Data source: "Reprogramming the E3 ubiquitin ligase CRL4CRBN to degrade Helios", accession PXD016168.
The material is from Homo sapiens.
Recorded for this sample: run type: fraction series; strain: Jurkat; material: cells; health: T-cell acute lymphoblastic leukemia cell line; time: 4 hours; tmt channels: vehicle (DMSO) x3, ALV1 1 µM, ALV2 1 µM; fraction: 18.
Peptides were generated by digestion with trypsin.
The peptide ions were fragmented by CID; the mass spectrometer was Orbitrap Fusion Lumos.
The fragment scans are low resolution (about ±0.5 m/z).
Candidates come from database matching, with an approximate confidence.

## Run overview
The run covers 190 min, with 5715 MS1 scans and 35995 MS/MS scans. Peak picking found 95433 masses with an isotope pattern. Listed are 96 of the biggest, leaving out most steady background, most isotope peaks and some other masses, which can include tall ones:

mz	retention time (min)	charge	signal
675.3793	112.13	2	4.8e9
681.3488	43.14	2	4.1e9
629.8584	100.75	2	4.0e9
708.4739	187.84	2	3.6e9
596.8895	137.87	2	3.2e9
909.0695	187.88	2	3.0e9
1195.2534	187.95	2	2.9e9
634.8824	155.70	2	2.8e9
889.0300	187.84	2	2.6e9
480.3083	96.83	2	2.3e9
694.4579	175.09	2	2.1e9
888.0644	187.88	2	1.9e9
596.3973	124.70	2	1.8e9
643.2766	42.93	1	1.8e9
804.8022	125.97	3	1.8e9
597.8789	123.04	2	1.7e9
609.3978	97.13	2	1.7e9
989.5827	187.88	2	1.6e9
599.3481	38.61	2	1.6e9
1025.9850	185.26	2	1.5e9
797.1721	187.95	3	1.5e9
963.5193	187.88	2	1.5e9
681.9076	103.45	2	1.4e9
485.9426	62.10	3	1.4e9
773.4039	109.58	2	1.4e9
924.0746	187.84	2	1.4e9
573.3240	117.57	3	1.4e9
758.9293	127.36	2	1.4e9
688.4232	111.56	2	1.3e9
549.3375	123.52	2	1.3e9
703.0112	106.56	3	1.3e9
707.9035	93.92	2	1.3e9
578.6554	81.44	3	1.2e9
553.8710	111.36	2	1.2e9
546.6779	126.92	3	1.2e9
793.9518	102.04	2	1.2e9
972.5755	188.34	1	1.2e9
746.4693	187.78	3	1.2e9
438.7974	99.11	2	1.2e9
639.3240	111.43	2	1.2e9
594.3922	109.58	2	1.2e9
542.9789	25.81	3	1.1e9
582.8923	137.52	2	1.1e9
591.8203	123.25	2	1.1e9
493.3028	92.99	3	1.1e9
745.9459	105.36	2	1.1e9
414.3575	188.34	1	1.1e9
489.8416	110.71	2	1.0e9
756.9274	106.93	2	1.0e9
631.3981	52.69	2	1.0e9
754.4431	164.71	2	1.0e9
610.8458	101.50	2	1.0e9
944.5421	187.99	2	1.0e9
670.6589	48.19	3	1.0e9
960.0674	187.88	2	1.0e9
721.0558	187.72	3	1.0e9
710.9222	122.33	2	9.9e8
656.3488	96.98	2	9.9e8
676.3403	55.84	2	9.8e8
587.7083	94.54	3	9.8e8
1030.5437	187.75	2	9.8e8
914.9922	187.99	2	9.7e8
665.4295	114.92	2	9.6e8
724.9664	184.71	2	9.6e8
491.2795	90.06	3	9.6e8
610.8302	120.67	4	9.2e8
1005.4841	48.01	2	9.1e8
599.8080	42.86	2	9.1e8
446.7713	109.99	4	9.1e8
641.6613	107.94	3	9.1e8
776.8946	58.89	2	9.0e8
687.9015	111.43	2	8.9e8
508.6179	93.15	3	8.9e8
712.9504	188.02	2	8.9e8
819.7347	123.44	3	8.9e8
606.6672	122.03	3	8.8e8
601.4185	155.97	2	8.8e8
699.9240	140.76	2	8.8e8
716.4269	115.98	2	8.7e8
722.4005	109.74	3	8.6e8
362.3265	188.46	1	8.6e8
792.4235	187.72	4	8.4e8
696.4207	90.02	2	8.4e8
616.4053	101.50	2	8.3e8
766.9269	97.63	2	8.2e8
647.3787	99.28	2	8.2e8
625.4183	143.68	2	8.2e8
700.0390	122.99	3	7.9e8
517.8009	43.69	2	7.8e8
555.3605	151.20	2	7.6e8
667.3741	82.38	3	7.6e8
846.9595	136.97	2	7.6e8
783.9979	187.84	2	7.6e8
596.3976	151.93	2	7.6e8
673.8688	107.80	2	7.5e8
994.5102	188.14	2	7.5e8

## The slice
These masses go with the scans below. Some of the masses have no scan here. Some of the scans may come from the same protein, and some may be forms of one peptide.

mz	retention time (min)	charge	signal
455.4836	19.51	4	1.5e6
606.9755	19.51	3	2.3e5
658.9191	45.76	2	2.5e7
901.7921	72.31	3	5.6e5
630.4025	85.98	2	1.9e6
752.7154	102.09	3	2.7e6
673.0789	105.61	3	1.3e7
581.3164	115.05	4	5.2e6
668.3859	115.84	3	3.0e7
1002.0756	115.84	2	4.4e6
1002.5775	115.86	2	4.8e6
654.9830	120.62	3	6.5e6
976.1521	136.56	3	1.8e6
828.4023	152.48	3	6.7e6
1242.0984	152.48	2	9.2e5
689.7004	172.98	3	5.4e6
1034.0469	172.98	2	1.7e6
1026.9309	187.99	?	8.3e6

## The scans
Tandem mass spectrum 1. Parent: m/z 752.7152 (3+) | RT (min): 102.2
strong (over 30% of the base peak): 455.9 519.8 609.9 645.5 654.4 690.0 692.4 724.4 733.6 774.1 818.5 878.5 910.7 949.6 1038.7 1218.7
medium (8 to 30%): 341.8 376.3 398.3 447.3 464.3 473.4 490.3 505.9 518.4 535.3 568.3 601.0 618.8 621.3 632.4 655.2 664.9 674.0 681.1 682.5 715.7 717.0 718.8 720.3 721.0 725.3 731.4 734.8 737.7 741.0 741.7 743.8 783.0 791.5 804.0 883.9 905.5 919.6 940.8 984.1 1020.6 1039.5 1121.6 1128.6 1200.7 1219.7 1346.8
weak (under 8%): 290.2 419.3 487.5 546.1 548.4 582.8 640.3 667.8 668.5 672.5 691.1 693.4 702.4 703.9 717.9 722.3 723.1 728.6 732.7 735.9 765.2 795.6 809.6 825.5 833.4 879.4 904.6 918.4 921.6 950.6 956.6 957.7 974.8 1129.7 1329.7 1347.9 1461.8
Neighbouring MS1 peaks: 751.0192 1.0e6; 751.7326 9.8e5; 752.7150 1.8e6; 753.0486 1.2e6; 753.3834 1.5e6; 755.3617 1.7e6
Peptide call: [TMT6plex]-PAHFLDQPTAASVAMAEDR
Match probability: 0.99
Not ruled out: none
Labelled peaks: b(7)^2 519.8, y(12)^2 609.9, b(11)^2 690.0, y(6) 692.4, y(12) 1218.7, b(7) 1038.7, y(8) 878.5, b(13)-H2O^2 774.1, b(14)^2 818.5, y(9) 949.6, b(12)^2 733.6, b(10)-H2O^2 645.5, b(6)^2 455.9, b(10)^2 654.4, b(6) 910.7, y(7) 791.5, y(5) 621.3, y(12)-H2O^2 601.0, y(10) 1020.6, y(4) 490.3, b(11)-H2O^2 681.1, b(3) 535.3, y(13)-H2O^2 664.9, y(14)^2 731.4, b(2) or b(5)^2 398.3, y(11) 1121.6, b(4)^2 341.8, b(17)^2 984.1, b(7) 13C 1039.5, y(13) 1346.8, y(13)^2 674.0, b(16)^2 919.6, b(13)^2 783.0, y(4)-NH3 473.4, b(15)^2 883.9, y(12) 13C 1219.7, b(4) 682.5, y(12)-H2O 1200.7, b(5) 795.6, y(8) 13C 879.4, y(13)-NH3 1329.7, y(2) 290.2, y(13) 13C 1347.9, y(14) 1461.8, y(3) 419.3, y(18)-H2O^2 956.6, b(14)-H2O^2 809.6, y(6) 13C 693.4, y(9) 13C 950.6

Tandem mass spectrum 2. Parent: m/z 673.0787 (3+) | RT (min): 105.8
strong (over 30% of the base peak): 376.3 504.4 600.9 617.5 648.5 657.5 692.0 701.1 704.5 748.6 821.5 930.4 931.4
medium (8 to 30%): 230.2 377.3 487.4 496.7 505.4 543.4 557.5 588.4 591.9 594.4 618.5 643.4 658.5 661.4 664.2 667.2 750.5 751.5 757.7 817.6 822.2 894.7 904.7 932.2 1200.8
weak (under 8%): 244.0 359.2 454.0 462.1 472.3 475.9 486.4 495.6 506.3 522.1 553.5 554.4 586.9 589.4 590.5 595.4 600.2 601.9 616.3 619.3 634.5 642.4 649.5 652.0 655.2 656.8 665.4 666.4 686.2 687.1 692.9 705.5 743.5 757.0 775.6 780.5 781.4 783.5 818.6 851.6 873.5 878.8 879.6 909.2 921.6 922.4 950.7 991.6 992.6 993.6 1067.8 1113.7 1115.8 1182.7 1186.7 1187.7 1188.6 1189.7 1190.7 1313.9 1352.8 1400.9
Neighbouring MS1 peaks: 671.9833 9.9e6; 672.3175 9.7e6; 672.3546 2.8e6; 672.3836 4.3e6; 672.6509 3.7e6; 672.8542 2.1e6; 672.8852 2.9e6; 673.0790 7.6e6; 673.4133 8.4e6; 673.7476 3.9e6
Peptide call: [TMT6plex]-PARPVTVYSISLQK[TMT6plex]
Match probability: 0.99
Not ruled out: none
Labelled peaks: y(4) 704.5, b(11)^2 701.1, y(2) 504.4, b(9)^2 600.9, b(12)-H2O^2 748.6, b(10)^2 657.5, y(1) 376.3, b(10)-H2O^2 648.5, y(3) 617.5, b(11)-H2O^2 692.0, b(13)^2 821.5, precursor-H2O^3 667.2, b(8)^2 557.5, b(9)-H2O^2 591.9, y(2) 13C 505.4, y(6) 904.7, y(2)-NH3 487.4, b(12)^2 757.7, b(9) 1200.8, y(5) 817.6, y(1) 13C 377.3, y(3) 13C 618.5, b(5) 750.5, y(7) 1067.8, b(7)^2 475.9, b(7) 950.7, y(4) 13C 705.5, b(8) 1113.7, b(11) 1400.9, y(2)-H2O 486.4, b(3) 554.4, b(9)-H2O 1182.7, b(10) 1313.9, y(5) 13C 818.6, b(6) 851.6

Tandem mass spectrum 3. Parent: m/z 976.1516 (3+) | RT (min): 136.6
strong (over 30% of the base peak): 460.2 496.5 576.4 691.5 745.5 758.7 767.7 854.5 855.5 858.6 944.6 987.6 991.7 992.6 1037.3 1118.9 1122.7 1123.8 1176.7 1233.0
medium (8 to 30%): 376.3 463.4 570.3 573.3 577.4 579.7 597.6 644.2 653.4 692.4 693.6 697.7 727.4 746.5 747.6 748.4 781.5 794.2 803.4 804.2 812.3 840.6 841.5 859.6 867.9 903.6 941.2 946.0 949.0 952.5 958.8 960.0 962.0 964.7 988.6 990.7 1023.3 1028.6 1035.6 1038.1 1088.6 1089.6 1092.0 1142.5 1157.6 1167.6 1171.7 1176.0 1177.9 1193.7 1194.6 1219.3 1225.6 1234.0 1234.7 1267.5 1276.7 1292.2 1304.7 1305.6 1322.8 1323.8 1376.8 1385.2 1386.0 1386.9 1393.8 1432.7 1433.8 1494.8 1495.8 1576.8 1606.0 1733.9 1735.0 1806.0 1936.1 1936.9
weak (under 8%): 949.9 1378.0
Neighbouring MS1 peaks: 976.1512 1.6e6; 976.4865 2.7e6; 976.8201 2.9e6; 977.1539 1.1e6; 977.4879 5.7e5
Peptide call: [TMT6plex]-DDIATIETSEQTAEAMHYDISK[TMT6plex]
Match probability: 0.99
Not ruled out: none
Labelled peaks: y(5) 854.5, y(6) 991.7, y(4) 691.5, b(6) or b(14)-H2O^2 858.6, b(17)^2 1037.3, y(5) 13C 855.5, y(7) 1122.7, y(3) 576.4, b(18)^2 1118.9, b(5) 745.5, b(12)-H2O^2 758.7, b(12)^2 767.7, b(2) 460.2, y(6) 13C 992.6, b(7) 987.6, b(20)^2 1233.0, y(6)^2 496.5, y(7) 13C 1123.8, b(10) 1304.7, y(2) 463.4, b(13)-H2O^2 794.2, y(4) 13C 692.4, y(8) 1193.7, y(9) 1322.8, y(10) 1393.8, b(7) 13C 988.6, b(16) 1936.1, y(1) 376.3, b(6)-H2O 840.6, b(10) 13C 1305.6, y(11) 13C 1495.8, y(11) 1494.8, b(8) 1088.6, b(11) 1432.7, y(10)^2 697.7, y(12)^2 812.3, b(11) 13C 1433.8, b(9)-H2O 1157.6, b(14) 13C 1735.0, b(3) 573.3, y(3) 13C 577.4, b(5) 13C 746.5, y(10)-NH3 1376.8, b(14) 1733.9, b(6)-H2O 13C 841.5

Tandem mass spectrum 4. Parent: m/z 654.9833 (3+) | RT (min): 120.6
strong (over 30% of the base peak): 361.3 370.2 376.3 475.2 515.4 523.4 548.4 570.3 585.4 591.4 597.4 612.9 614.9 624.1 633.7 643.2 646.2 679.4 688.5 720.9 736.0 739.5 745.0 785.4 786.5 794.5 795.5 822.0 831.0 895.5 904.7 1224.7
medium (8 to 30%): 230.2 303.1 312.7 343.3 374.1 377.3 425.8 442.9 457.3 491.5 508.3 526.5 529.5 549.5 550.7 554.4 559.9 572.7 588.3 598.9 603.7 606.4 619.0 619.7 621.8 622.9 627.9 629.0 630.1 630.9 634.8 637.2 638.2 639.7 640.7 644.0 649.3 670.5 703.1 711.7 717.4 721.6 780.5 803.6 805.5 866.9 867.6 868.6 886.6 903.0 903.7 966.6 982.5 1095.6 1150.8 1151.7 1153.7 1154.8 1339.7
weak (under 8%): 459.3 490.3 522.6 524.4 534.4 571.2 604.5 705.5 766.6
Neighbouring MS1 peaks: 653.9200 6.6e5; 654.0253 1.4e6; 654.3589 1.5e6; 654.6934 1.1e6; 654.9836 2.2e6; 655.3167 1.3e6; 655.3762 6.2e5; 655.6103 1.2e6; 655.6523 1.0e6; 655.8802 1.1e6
Peptide call: [Acetyl]-MEATLEQHLEDTM[Oxidation]K[TMT6plex]
Match probability: 0.99
Not ruled out: none
Labelled peaks: y(9)^2 688.5, y(11)^2 795.5, b(12)^2 720.9, y(1) 376.3, y(10)^2 745.0, b(5)-H2O 570.3, b(13)^2 794.5, y(8)^2 624.1, y(4) 739.5, b(10) 1224.7, y(2) 523.4, b(10)^2 612.9, y(12)^2 831.0, y(13)^3 597.4, b(4) 475.2, y(4)^2 370.2, y(13)^2 895.5, b(9)^2 548.4, b(3) 374.1, b(5) 588.3, b(2) 303.1, b(6) 717.4, y(7)^2 559.9, b(4)-H2O 457.3, precursor-H2O^3 649.3, b(11)^2 670.5, b(9) 1095.6, y(3)-H2O 606.4, b(11) 1339.7, b(8) 982.5, y(1) 13C 377.3, y(9)^3 459.3, y(2) 13C 524.4, b(5)-H2O 13C 571.2

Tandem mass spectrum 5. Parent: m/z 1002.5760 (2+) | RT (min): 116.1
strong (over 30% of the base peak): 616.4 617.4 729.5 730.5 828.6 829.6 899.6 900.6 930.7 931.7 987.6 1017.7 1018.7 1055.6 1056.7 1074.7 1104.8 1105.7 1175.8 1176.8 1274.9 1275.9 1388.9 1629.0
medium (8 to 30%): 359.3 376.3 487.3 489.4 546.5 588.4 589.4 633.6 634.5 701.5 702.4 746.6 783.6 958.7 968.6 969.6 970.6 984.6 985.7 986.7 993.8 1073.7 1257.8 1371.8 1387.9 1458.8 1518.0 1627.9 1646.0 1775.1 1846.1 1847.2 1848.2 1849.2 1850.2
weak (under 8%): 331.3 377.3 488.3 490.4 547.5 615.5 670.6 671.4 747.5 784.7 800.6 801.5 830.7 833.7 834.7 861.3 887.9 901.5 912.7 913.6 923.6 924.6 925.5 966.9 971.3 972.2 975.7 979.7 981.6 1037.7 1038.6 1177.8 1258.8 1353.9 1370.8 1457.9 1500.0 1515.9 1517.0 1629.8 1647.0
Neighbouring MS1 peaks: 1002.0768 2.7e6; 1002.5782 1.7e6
Peptide call: [TMT6plex]-EQEIVASSPSLSGLK[TMT6plex] via the M+1 peak
Match probability: 0.99
Not ruled out: none
Labelled peaks: b(5) 828.6, y(7) 930.7, b(4) 729.5, b(3) 616.4, y(10) 1175.8, b(6) 899.6, y(9) 1104.8, y(11) 1274.9, b(4) 13C 730.5, y(8) 1017.7, b(8)-NH3 1056.7, b(8)-H2O 1055.6, b(3) 13C 617.4, y(1) 376.3, y(4) 633.6, b(8) 1073.7, b(7) 986.7, y(3) 546.5, b(1) 359.3, b(2) 487.3, y(12) 1387.9, a(3) 588.4, y(4) 13C 634.5, b(7)-NH3 969.6, a(4) 701.5, b(7)-H2O 968.6, y(2) 489.4, b(14) 1627.9, b(10) or y(11)-NH3 1257.8, y(5) 746.6, a(7) 958.7, b(11) 1370.8, y(3) 13C 547.5, b(2) 13C 488.3, y(7)-H2O 912.7, y(13)-NH3 1500.0, y(6) 833.7, b(12) 1457.9, y(1) 13C 377.3, b(11)-NH3 1353.9, y(2) 13C 490.4, y(4)-H2O 615.5, a(5) 800.6, a(1) 331.3

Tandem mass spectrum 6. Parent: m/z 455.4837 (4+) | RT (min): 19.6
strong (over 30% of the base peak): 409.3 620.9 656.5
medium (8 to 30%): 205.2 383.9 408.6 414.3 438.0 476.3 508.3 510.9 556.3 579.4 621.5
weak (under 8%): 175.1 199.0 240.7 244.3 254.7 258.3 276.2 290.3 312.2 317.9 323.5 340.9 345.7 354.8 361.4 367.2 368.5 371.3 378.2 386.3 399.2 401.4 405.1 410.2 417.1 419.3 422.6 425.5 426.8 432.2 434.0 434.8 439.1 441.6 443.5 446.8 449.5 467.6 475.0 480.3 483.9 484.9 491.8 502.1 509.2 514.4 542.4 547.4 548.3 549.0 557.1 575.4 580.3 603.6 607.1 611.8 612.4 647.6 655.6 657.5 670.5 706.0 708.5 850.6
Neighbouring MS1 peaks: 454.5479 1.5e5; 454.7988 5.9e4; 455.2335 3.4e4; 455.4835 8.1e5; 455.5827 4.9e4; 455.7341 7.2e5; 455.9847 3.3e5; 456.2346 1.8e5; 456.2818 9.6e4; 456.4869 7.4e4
Peptide call: [TMT6plex]-HLVEENC[Carbamidomethyl]EAVPHR
Match probability: 0.99
Not ruled out: none
Labelled peaks: b(9)^2 656.5, y(3) 409.3, y(10)^2 or b(8)^2 620.9, b(7)^2 or y(9)^2 556.3, y(5) or b(3) 579.4, y(10)^3 414.3, b(6)^2 476.3, y(4) 508.3, y(3)^2 205.2, y(3) 13C 410.2, b(2) 480.3, b(10)^2 706.0, b(1) 367.2, b(5)^2 419.3, y(2) 312.2, y(7)^2 434.8, y(8)^2 491.8, b(2)^2 240.7, y(4) 13C 509.2

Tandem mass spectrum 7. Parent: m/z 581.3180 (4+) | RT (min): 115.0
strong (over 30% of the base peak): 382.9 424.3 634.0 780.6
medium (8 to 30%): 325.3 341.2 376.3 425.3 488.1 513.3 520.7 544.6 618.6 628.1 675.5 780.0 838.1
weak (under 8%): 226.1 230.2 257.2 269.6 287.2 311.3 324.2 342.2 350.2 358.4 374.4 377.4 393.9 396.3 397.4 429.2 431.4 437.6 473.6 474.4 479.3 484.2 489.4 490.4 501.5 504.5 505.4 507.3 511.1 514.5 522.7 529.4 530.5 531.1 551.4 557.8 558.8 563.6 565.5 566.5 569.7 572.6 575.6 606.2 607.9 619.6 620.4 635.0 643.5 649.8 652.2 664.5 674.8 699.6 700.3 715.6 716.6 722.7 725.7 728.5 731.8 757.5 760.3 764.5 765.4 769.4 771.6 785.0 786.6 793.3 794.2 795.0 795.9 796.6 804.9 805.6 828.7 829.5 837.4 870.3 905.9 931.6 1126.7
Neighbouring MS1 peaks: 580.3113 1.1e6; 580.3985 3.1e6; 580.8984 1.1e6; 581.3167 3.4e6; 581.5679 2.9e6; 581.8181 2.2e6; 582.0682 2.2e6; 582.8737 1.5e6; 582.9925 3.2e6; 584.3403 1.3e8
Peptide call: [TMT6plex]-GHPQDPLLSQFSAMAHK[TMT6plex]
Match probability: 0.99
Not ruled out: none
Labelled peaks: y(15)^3 634.0, b(5)^2 382.9, b(2) 424.3, y(12)^2 780.0, y(12)^3 520.7, y(9)^2 618.6, y(2) 513.3, y(15)-H2O^3 or y(15)-NH3^3 628.1, y(1) 376.3, b(4)^2 325.3, b(2) 13C 425.3, b(7)^2 or y(11)^3 488.1, b(8)^2 544.6, a(2) 396.3, b(5) 764.5, y(2) 13C 514.5, y(1) 13C 377.4, b(5) 13C 765.4, y(4) 715.6, y(5) 786.6, b(1) 287.2

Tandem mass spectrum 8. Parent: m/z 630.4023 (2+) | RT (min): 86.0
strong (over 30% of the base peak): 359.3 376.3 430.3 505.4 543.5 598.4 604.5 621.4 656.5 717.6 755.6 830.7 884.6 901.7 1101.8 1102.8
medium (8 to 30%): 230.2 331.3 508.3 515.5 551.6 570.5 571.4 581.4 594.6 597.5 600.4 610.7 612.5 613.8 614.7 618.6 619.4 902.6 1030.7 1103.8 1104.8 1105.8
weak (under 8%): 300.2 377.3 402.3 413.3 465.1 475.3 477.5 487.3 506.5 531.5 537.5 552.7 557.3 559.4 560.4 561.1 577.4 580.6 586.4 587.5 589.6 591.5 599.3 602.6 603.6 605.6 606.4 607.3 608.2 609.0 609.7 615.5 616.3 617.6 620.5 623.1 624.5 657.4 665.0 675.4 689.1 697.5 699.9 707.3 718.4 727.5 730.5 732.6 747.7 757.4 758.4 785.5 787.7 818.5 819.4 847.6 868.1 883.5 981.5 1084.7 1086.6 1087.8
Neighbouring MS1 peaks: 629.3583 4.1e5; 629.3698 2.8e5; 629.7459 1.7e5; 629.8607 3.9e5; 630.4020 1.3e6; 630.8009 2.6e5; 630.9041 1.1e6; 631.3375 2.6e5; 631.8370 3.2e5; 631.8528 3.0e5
Peptide call: [TMT6plex]-EALLVEK[TMT6plex]
Match probability: 0.99
Not ruled out: none
Labelled peaks: b(3) 543.5, y(3) 604.5, y(1) 376.3, y(4) 717.6, b(4) 656.5, y(6) 901.7, b(6) 884.6, y(2) 505.4, b(5) 755.6, precursor-H2O^2 621.4, b(2) 430.3, y(5) 830.7, b(1) 359.3, y(6) 13C 902.6, a(1) 331.3, a(3) 515.5, a(2) 402.3, y(1) 13C 377.3, y(3) 13C 605.6, y(3)-NH3 587.5, y(4) 13C 718.4, y(2) 13C 506.5, b(4) 13C 657.4

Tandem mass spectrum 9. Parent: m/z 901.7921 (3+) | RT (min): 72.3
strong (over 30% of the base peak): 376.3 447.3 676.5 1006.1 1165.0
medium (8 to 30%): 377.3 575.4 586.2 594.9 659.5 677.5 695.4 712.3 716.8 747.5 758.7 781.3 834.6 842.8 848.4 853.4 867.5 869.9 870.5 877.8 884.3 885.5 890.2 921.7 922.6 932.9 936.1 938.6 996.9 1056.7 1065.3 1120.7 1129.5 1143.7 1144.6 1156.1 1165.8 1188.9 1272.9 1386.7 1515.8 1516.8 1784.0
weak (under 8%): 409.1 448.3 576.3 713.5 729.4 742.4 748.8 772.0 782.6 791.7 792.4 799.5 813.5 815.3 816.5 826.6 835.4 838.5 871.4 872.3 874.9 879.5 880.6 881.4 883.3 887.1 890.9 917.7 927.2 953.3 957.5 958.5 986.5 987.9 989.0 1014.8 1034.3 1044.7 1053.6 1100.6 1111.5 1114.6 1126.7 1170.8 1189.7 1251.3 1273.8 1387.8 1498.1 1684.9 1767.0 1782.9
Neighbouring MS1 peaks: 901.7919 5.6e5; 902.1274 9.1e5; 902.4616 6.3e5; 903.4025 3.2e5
Peptide call: IGENLNASASSVENEPAVSSATQAK[TMT6plex]
Match probability: 0.99
Not ruled out: none
Labelled peaks: b(24)^2 1165.0, y(2) 447.3, y(1) 376.3, y(4) 676.5, b(15) 1515.8, y(10)^2 594.9, b(15) 13C 1516.8, b(9) 870.5, y(3) 575.4, y(13)^2 781.3, b(17)^2 842.8, b(23)^2 1129.5, y(7) 921.7, b(15)^2 758.7, b(12) 1143.7, y(4)-NH3 or y(11)^2 659.5, y(6) 834.6, y(4) 13C 677.5, y(18)^2 996.9, b(7) 712.3, y(5) 747.5, b(7)-NH3 695.4, b(22)^2 1065.3, y(7) 13C 922.6, y(12)^2 716.8, y(10) 1188.9, b(9)-NH3 853.4, y(1) 13C 377.3, b(14) 1386.7, y(16)^2 917.7, y(6) 13C 835.4, y(2) 13C 448.3, b(12)-NH3 1126.7, y(3) 13C 576.3, b(18) 1782.9, b(8) 799.5, b(7) 13C 713.5, y(17)^2 953.3, b(10) 957.5, b(14) 13C 1387.8, b(11) 1044.7, b(9) 13C 871.4, y(6)-H2O 816.5, y(10)-H2O 1170.8, b(10) 13C 958.5

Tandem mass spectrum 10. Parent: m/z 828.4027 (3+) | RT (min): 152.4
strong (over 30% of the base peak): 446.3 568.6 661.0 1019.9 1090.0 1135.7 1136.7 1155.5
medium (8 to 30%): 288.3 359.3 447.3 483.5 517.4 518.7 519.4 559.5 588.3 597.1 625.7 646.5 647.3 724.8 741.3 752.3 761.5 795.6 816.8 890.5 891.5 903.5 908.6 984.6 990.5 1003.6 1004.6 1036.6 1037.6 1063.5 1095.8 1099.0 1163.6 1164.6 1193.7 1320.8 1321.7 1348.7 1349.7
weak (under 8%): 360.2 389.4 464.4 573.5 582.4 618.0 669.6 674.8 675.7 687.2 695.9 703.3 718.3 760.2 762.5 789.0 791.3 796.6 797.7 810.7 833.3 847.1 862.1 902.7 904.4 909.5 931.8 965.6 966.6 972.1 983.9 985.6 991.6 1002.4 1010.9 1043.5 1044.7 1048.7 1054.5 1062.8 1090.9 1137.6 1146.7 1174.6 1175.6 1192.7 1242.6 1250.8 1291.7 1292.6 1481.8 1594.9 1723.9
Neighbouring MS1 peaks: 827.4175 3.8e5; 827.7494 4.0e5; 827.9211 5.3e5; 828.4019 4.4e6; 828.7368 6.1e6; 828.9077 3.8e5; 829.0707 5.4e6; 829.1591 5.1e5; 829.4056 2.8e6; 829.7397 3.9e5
Peptide call: [TMT6plex]-AYTDDLGAVGGAC[Carbamidomethyl]LEDEASALR
Match probability: 0.99
Not ruled out: none
Labelled peaks: b(9) 1135.7, b(9) 13C 1136.7, b(18)^2 1019.9, y(4) 446.3, b(12)^2 661.0, b(9)^2 568.6, b(8) 1036.6, y(8) 890.5, b(11)^2 625.7, y(7) 761.5, y(3) 359.3, b(7)^2 483.5, y(14)^2 724.8, y(6) 646.5, y(10) 1163.6, y(13) 1348.7, y(13) 13C 1349.7, y(5) 517.4, b(12) 1320.8, y(2) 288.3, y(8) 13C 891.5, b(6) 908.6, y(9) 1003.6, b(13)^2 741.3, b(5) 795.6, y(6) 13C 647.3, y(4) 13C 447.3, b(15)^2 862.1, b(10) 1192.7, b(7) 965.6, y(10)^2 582.4, y(7) 13C 762.5, b(10)-H2O 1174.6, y(3) 13C 360.2, y(13)^2 674.8, b(6) 13C 909.5, y(12) 1291.7, y(15)^2 760.2, y(11)^2 618.0, b(10)-H2O 13C 1175.6, b(2) 464.4, y(18)^2 902.7

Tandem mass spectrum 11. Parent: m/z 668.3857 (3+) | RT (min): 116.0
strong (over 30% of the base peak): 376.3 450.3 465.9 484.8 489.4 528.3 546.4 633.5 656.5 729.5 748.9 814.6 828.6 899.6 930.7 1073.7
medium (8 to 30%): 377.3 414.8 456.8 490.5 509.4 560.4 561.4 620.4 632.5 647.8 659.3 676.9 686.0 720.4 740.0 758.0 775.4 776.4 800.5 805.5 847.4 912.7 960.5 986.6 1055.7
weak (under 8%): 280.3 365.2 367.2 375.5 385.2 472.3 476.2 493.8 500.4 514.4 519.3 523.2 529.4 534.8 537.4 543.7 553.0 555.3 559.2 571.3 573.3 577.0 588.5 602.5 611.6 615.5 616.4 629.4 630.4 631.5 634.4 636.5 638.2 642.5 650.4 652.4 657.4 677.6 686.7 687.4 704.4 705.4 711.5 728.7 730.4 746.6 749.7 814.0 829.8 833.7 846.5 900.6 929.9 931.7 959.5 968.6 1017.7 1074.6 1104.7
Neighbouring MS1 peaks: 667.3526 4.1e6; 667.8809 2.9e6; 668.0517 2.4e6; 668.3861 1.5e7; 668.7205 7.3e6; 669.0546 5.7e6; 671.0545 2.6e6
Peptide call: [TMT6plex]-EQEIVASSPSLSGLK[TMT6plex]
Match probability: 0.99
Not ruled out: none
Labelled peaks: y(1) 376.3, b(14)^2 814.6, b(4) or b(12)^2 729.5, b(8)-H2O^2 or y(3)-H2O 528.3, y(3) 546.4, y(4) 633.5, y(7) 930.7, y(7)^2 465.9, y(2) 489.4, b(8) 1073.7, b(13)-H2O^2 748.9, b(5) 828.6, b(6) 899.6, b(7)-H2O^2 484.8, b(11)-H2O^2 676.9, b(5)^2 414.8, b(7) 986.6, b(13)^2 758.0, y(2) 13C 490.5, b(12)-H2O^2 720.4, y(7)-H2O^2 456.8, a(5) 800.5, b(10)-H2O^2 620.4, b(14)-H2O^2 805.5, y(8)^2 509.4, y(1) 13C 377.3, y(7)-H2O 912.7, y(5) 746.6, b(8) 13C 1074.6, y(7) 13C 931.7, y(9)^2 553.0, b(3) 616.4, y(6) 833.7, y(4)-H2O 615.5, b(7)-H2O 968.6, y(4) 13C 634.4, b(6) 13C 900.6, y(8) 1017.7, y(9) 1104.7, b(5) 13C 829.8

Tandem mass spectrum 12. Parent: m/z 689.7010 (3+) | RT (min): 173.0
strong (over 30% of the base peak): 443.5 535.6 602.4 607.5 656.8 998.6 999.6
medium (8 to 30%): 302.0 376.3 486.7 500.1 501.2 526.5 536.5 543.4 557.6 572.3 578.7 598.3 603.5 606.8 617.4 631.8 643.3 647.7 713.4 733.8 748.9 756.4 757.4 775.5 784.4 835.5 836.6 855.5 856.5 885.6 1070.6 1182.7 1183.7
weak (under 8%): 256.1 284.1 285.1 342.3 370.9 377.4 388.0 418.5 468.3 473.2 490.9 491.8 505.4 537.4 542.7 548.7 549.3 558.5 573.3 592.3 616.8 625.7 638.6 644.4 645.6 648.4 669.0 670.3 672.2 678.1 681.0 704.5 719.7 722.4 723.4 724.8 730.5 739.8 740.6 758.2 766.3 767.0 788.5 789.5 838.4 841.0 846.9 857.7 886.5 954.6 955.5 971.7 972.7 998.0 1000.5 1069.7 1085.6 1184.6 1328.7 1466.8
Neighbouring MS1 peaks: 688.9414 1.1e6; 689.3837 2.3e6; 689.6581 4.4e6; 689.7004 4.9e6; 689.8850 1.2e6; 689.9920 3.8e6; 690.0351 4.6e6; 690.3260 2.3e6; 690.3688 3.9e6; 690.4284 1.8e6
Peptide call: [TMT6plex]-DTEFIYPSPWPEK[TMT6plex]
Match probability: 0.99
Not ruled out: none
Labelled peaks: y(7)^2 535.6, y(5)^2 443.5, b(6) 998.6, y(3) 602.4, y(7)-H2O^2 526.5, b(5) 835.5, y(3) 13C 603.5, b(6)^2 500.1, b(8) 1182.7, b(10)^2 733.8, y(5) 885.6, y(1) 376.3, y(3)^2 302.0, y(6)^2 486.7, y(5) 13C 886.5, y(7) 1069.7, y(6) 972.7, b(4) 722.4, b(4)-H2O 704.5, y(4) 788.5, b(4) 13C 723.4, y(1) 13C 377.4, y(2) 505.4

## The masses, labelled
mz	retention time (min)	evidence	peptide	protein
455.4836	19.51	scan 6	[TMT6plex]-HLVEENC[Carbamidomethyl]EAVPHR	PRMT7
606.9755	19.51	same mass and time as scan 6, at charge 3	[TMT6plex]-HLVEENC[Carbamidomethyl]EAVPHR	PRMT7
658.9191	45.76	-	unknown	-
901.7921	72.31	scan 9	IGENLNASASSVENEPAVSSATQAK[TMT6plex]	ICE2
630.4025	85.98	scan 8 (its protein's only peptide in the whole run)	[TMT6plex]-EALLVEK[TMT6plex]	CEP295 (rests on one peptide)
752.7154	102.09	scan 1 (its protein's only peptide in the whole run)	[TMT6plex]-PAHFLDQPTAASVAMAEDR	C2CD3 (rests on one peptide)
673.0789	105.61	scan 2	[TMT6plex]-PARPVTVYSISLQK[TMT6plex]	TRUB1
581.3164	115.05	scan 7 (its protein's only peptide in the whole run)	[TMT6plex]-GHPQDPLLSQFSAMAHK[TMT6plex]	GEMIN4 (rests on one peptide)
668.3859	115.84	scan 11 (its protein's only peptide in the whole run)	[TMT6plex]-EQEIVASSPSLSGLK[TMT6plex]	PRIM2 (rests on one peptide)
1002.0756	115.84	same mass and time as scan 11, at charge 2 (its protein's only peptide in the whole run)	[TMT6plex]-EQEIVASSPSLSGLK[TMT6plex]	PRIM2 (rests on one peptide)
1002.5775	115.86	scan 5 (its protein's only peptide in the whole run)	[TMT6plex]-EQEIVASSPSLSGLK[TMT6plex] via the M+1 peak	PRIM2 (rests on one peptide)
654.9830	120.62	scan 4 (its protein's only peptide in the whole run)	[Acetyl]-MEATLEQHLEDTM[Oxidation]K[TMT6plex]	LAMTOR5 (rests on one peptide)
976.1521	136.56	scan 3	[TMT6plex]-DDIATIETSEQTAEAMHYDISK[TMT6plex]	ICE2
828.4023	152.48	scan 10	[TMT6plex]-AYTDDLGAVGGAC[Carbamidomethyl]LEDEASALR	WIPI2
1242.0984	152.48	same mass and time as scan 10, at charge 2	[TMT6plex]-AYTDDLGAVGGAC[Carbamidomethyl]LEDEASALR	WIPI2
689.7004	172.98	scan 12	[TMT6plex]-DTEFIYPSPWPEK[TMT6plex]	XRN1
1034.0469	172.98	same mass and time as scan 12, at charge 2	[TMT6plex]-DTEFIYPSPWPEK[TMT6plex]	XRN1
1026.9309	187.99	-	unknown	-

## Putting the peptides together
- Scans 3 and 9: 2 peptides of Little elongation complex subunit 2 (ICE2, Q659A1). These scans cover residues 51-75 and 244-265 of its 982 residues.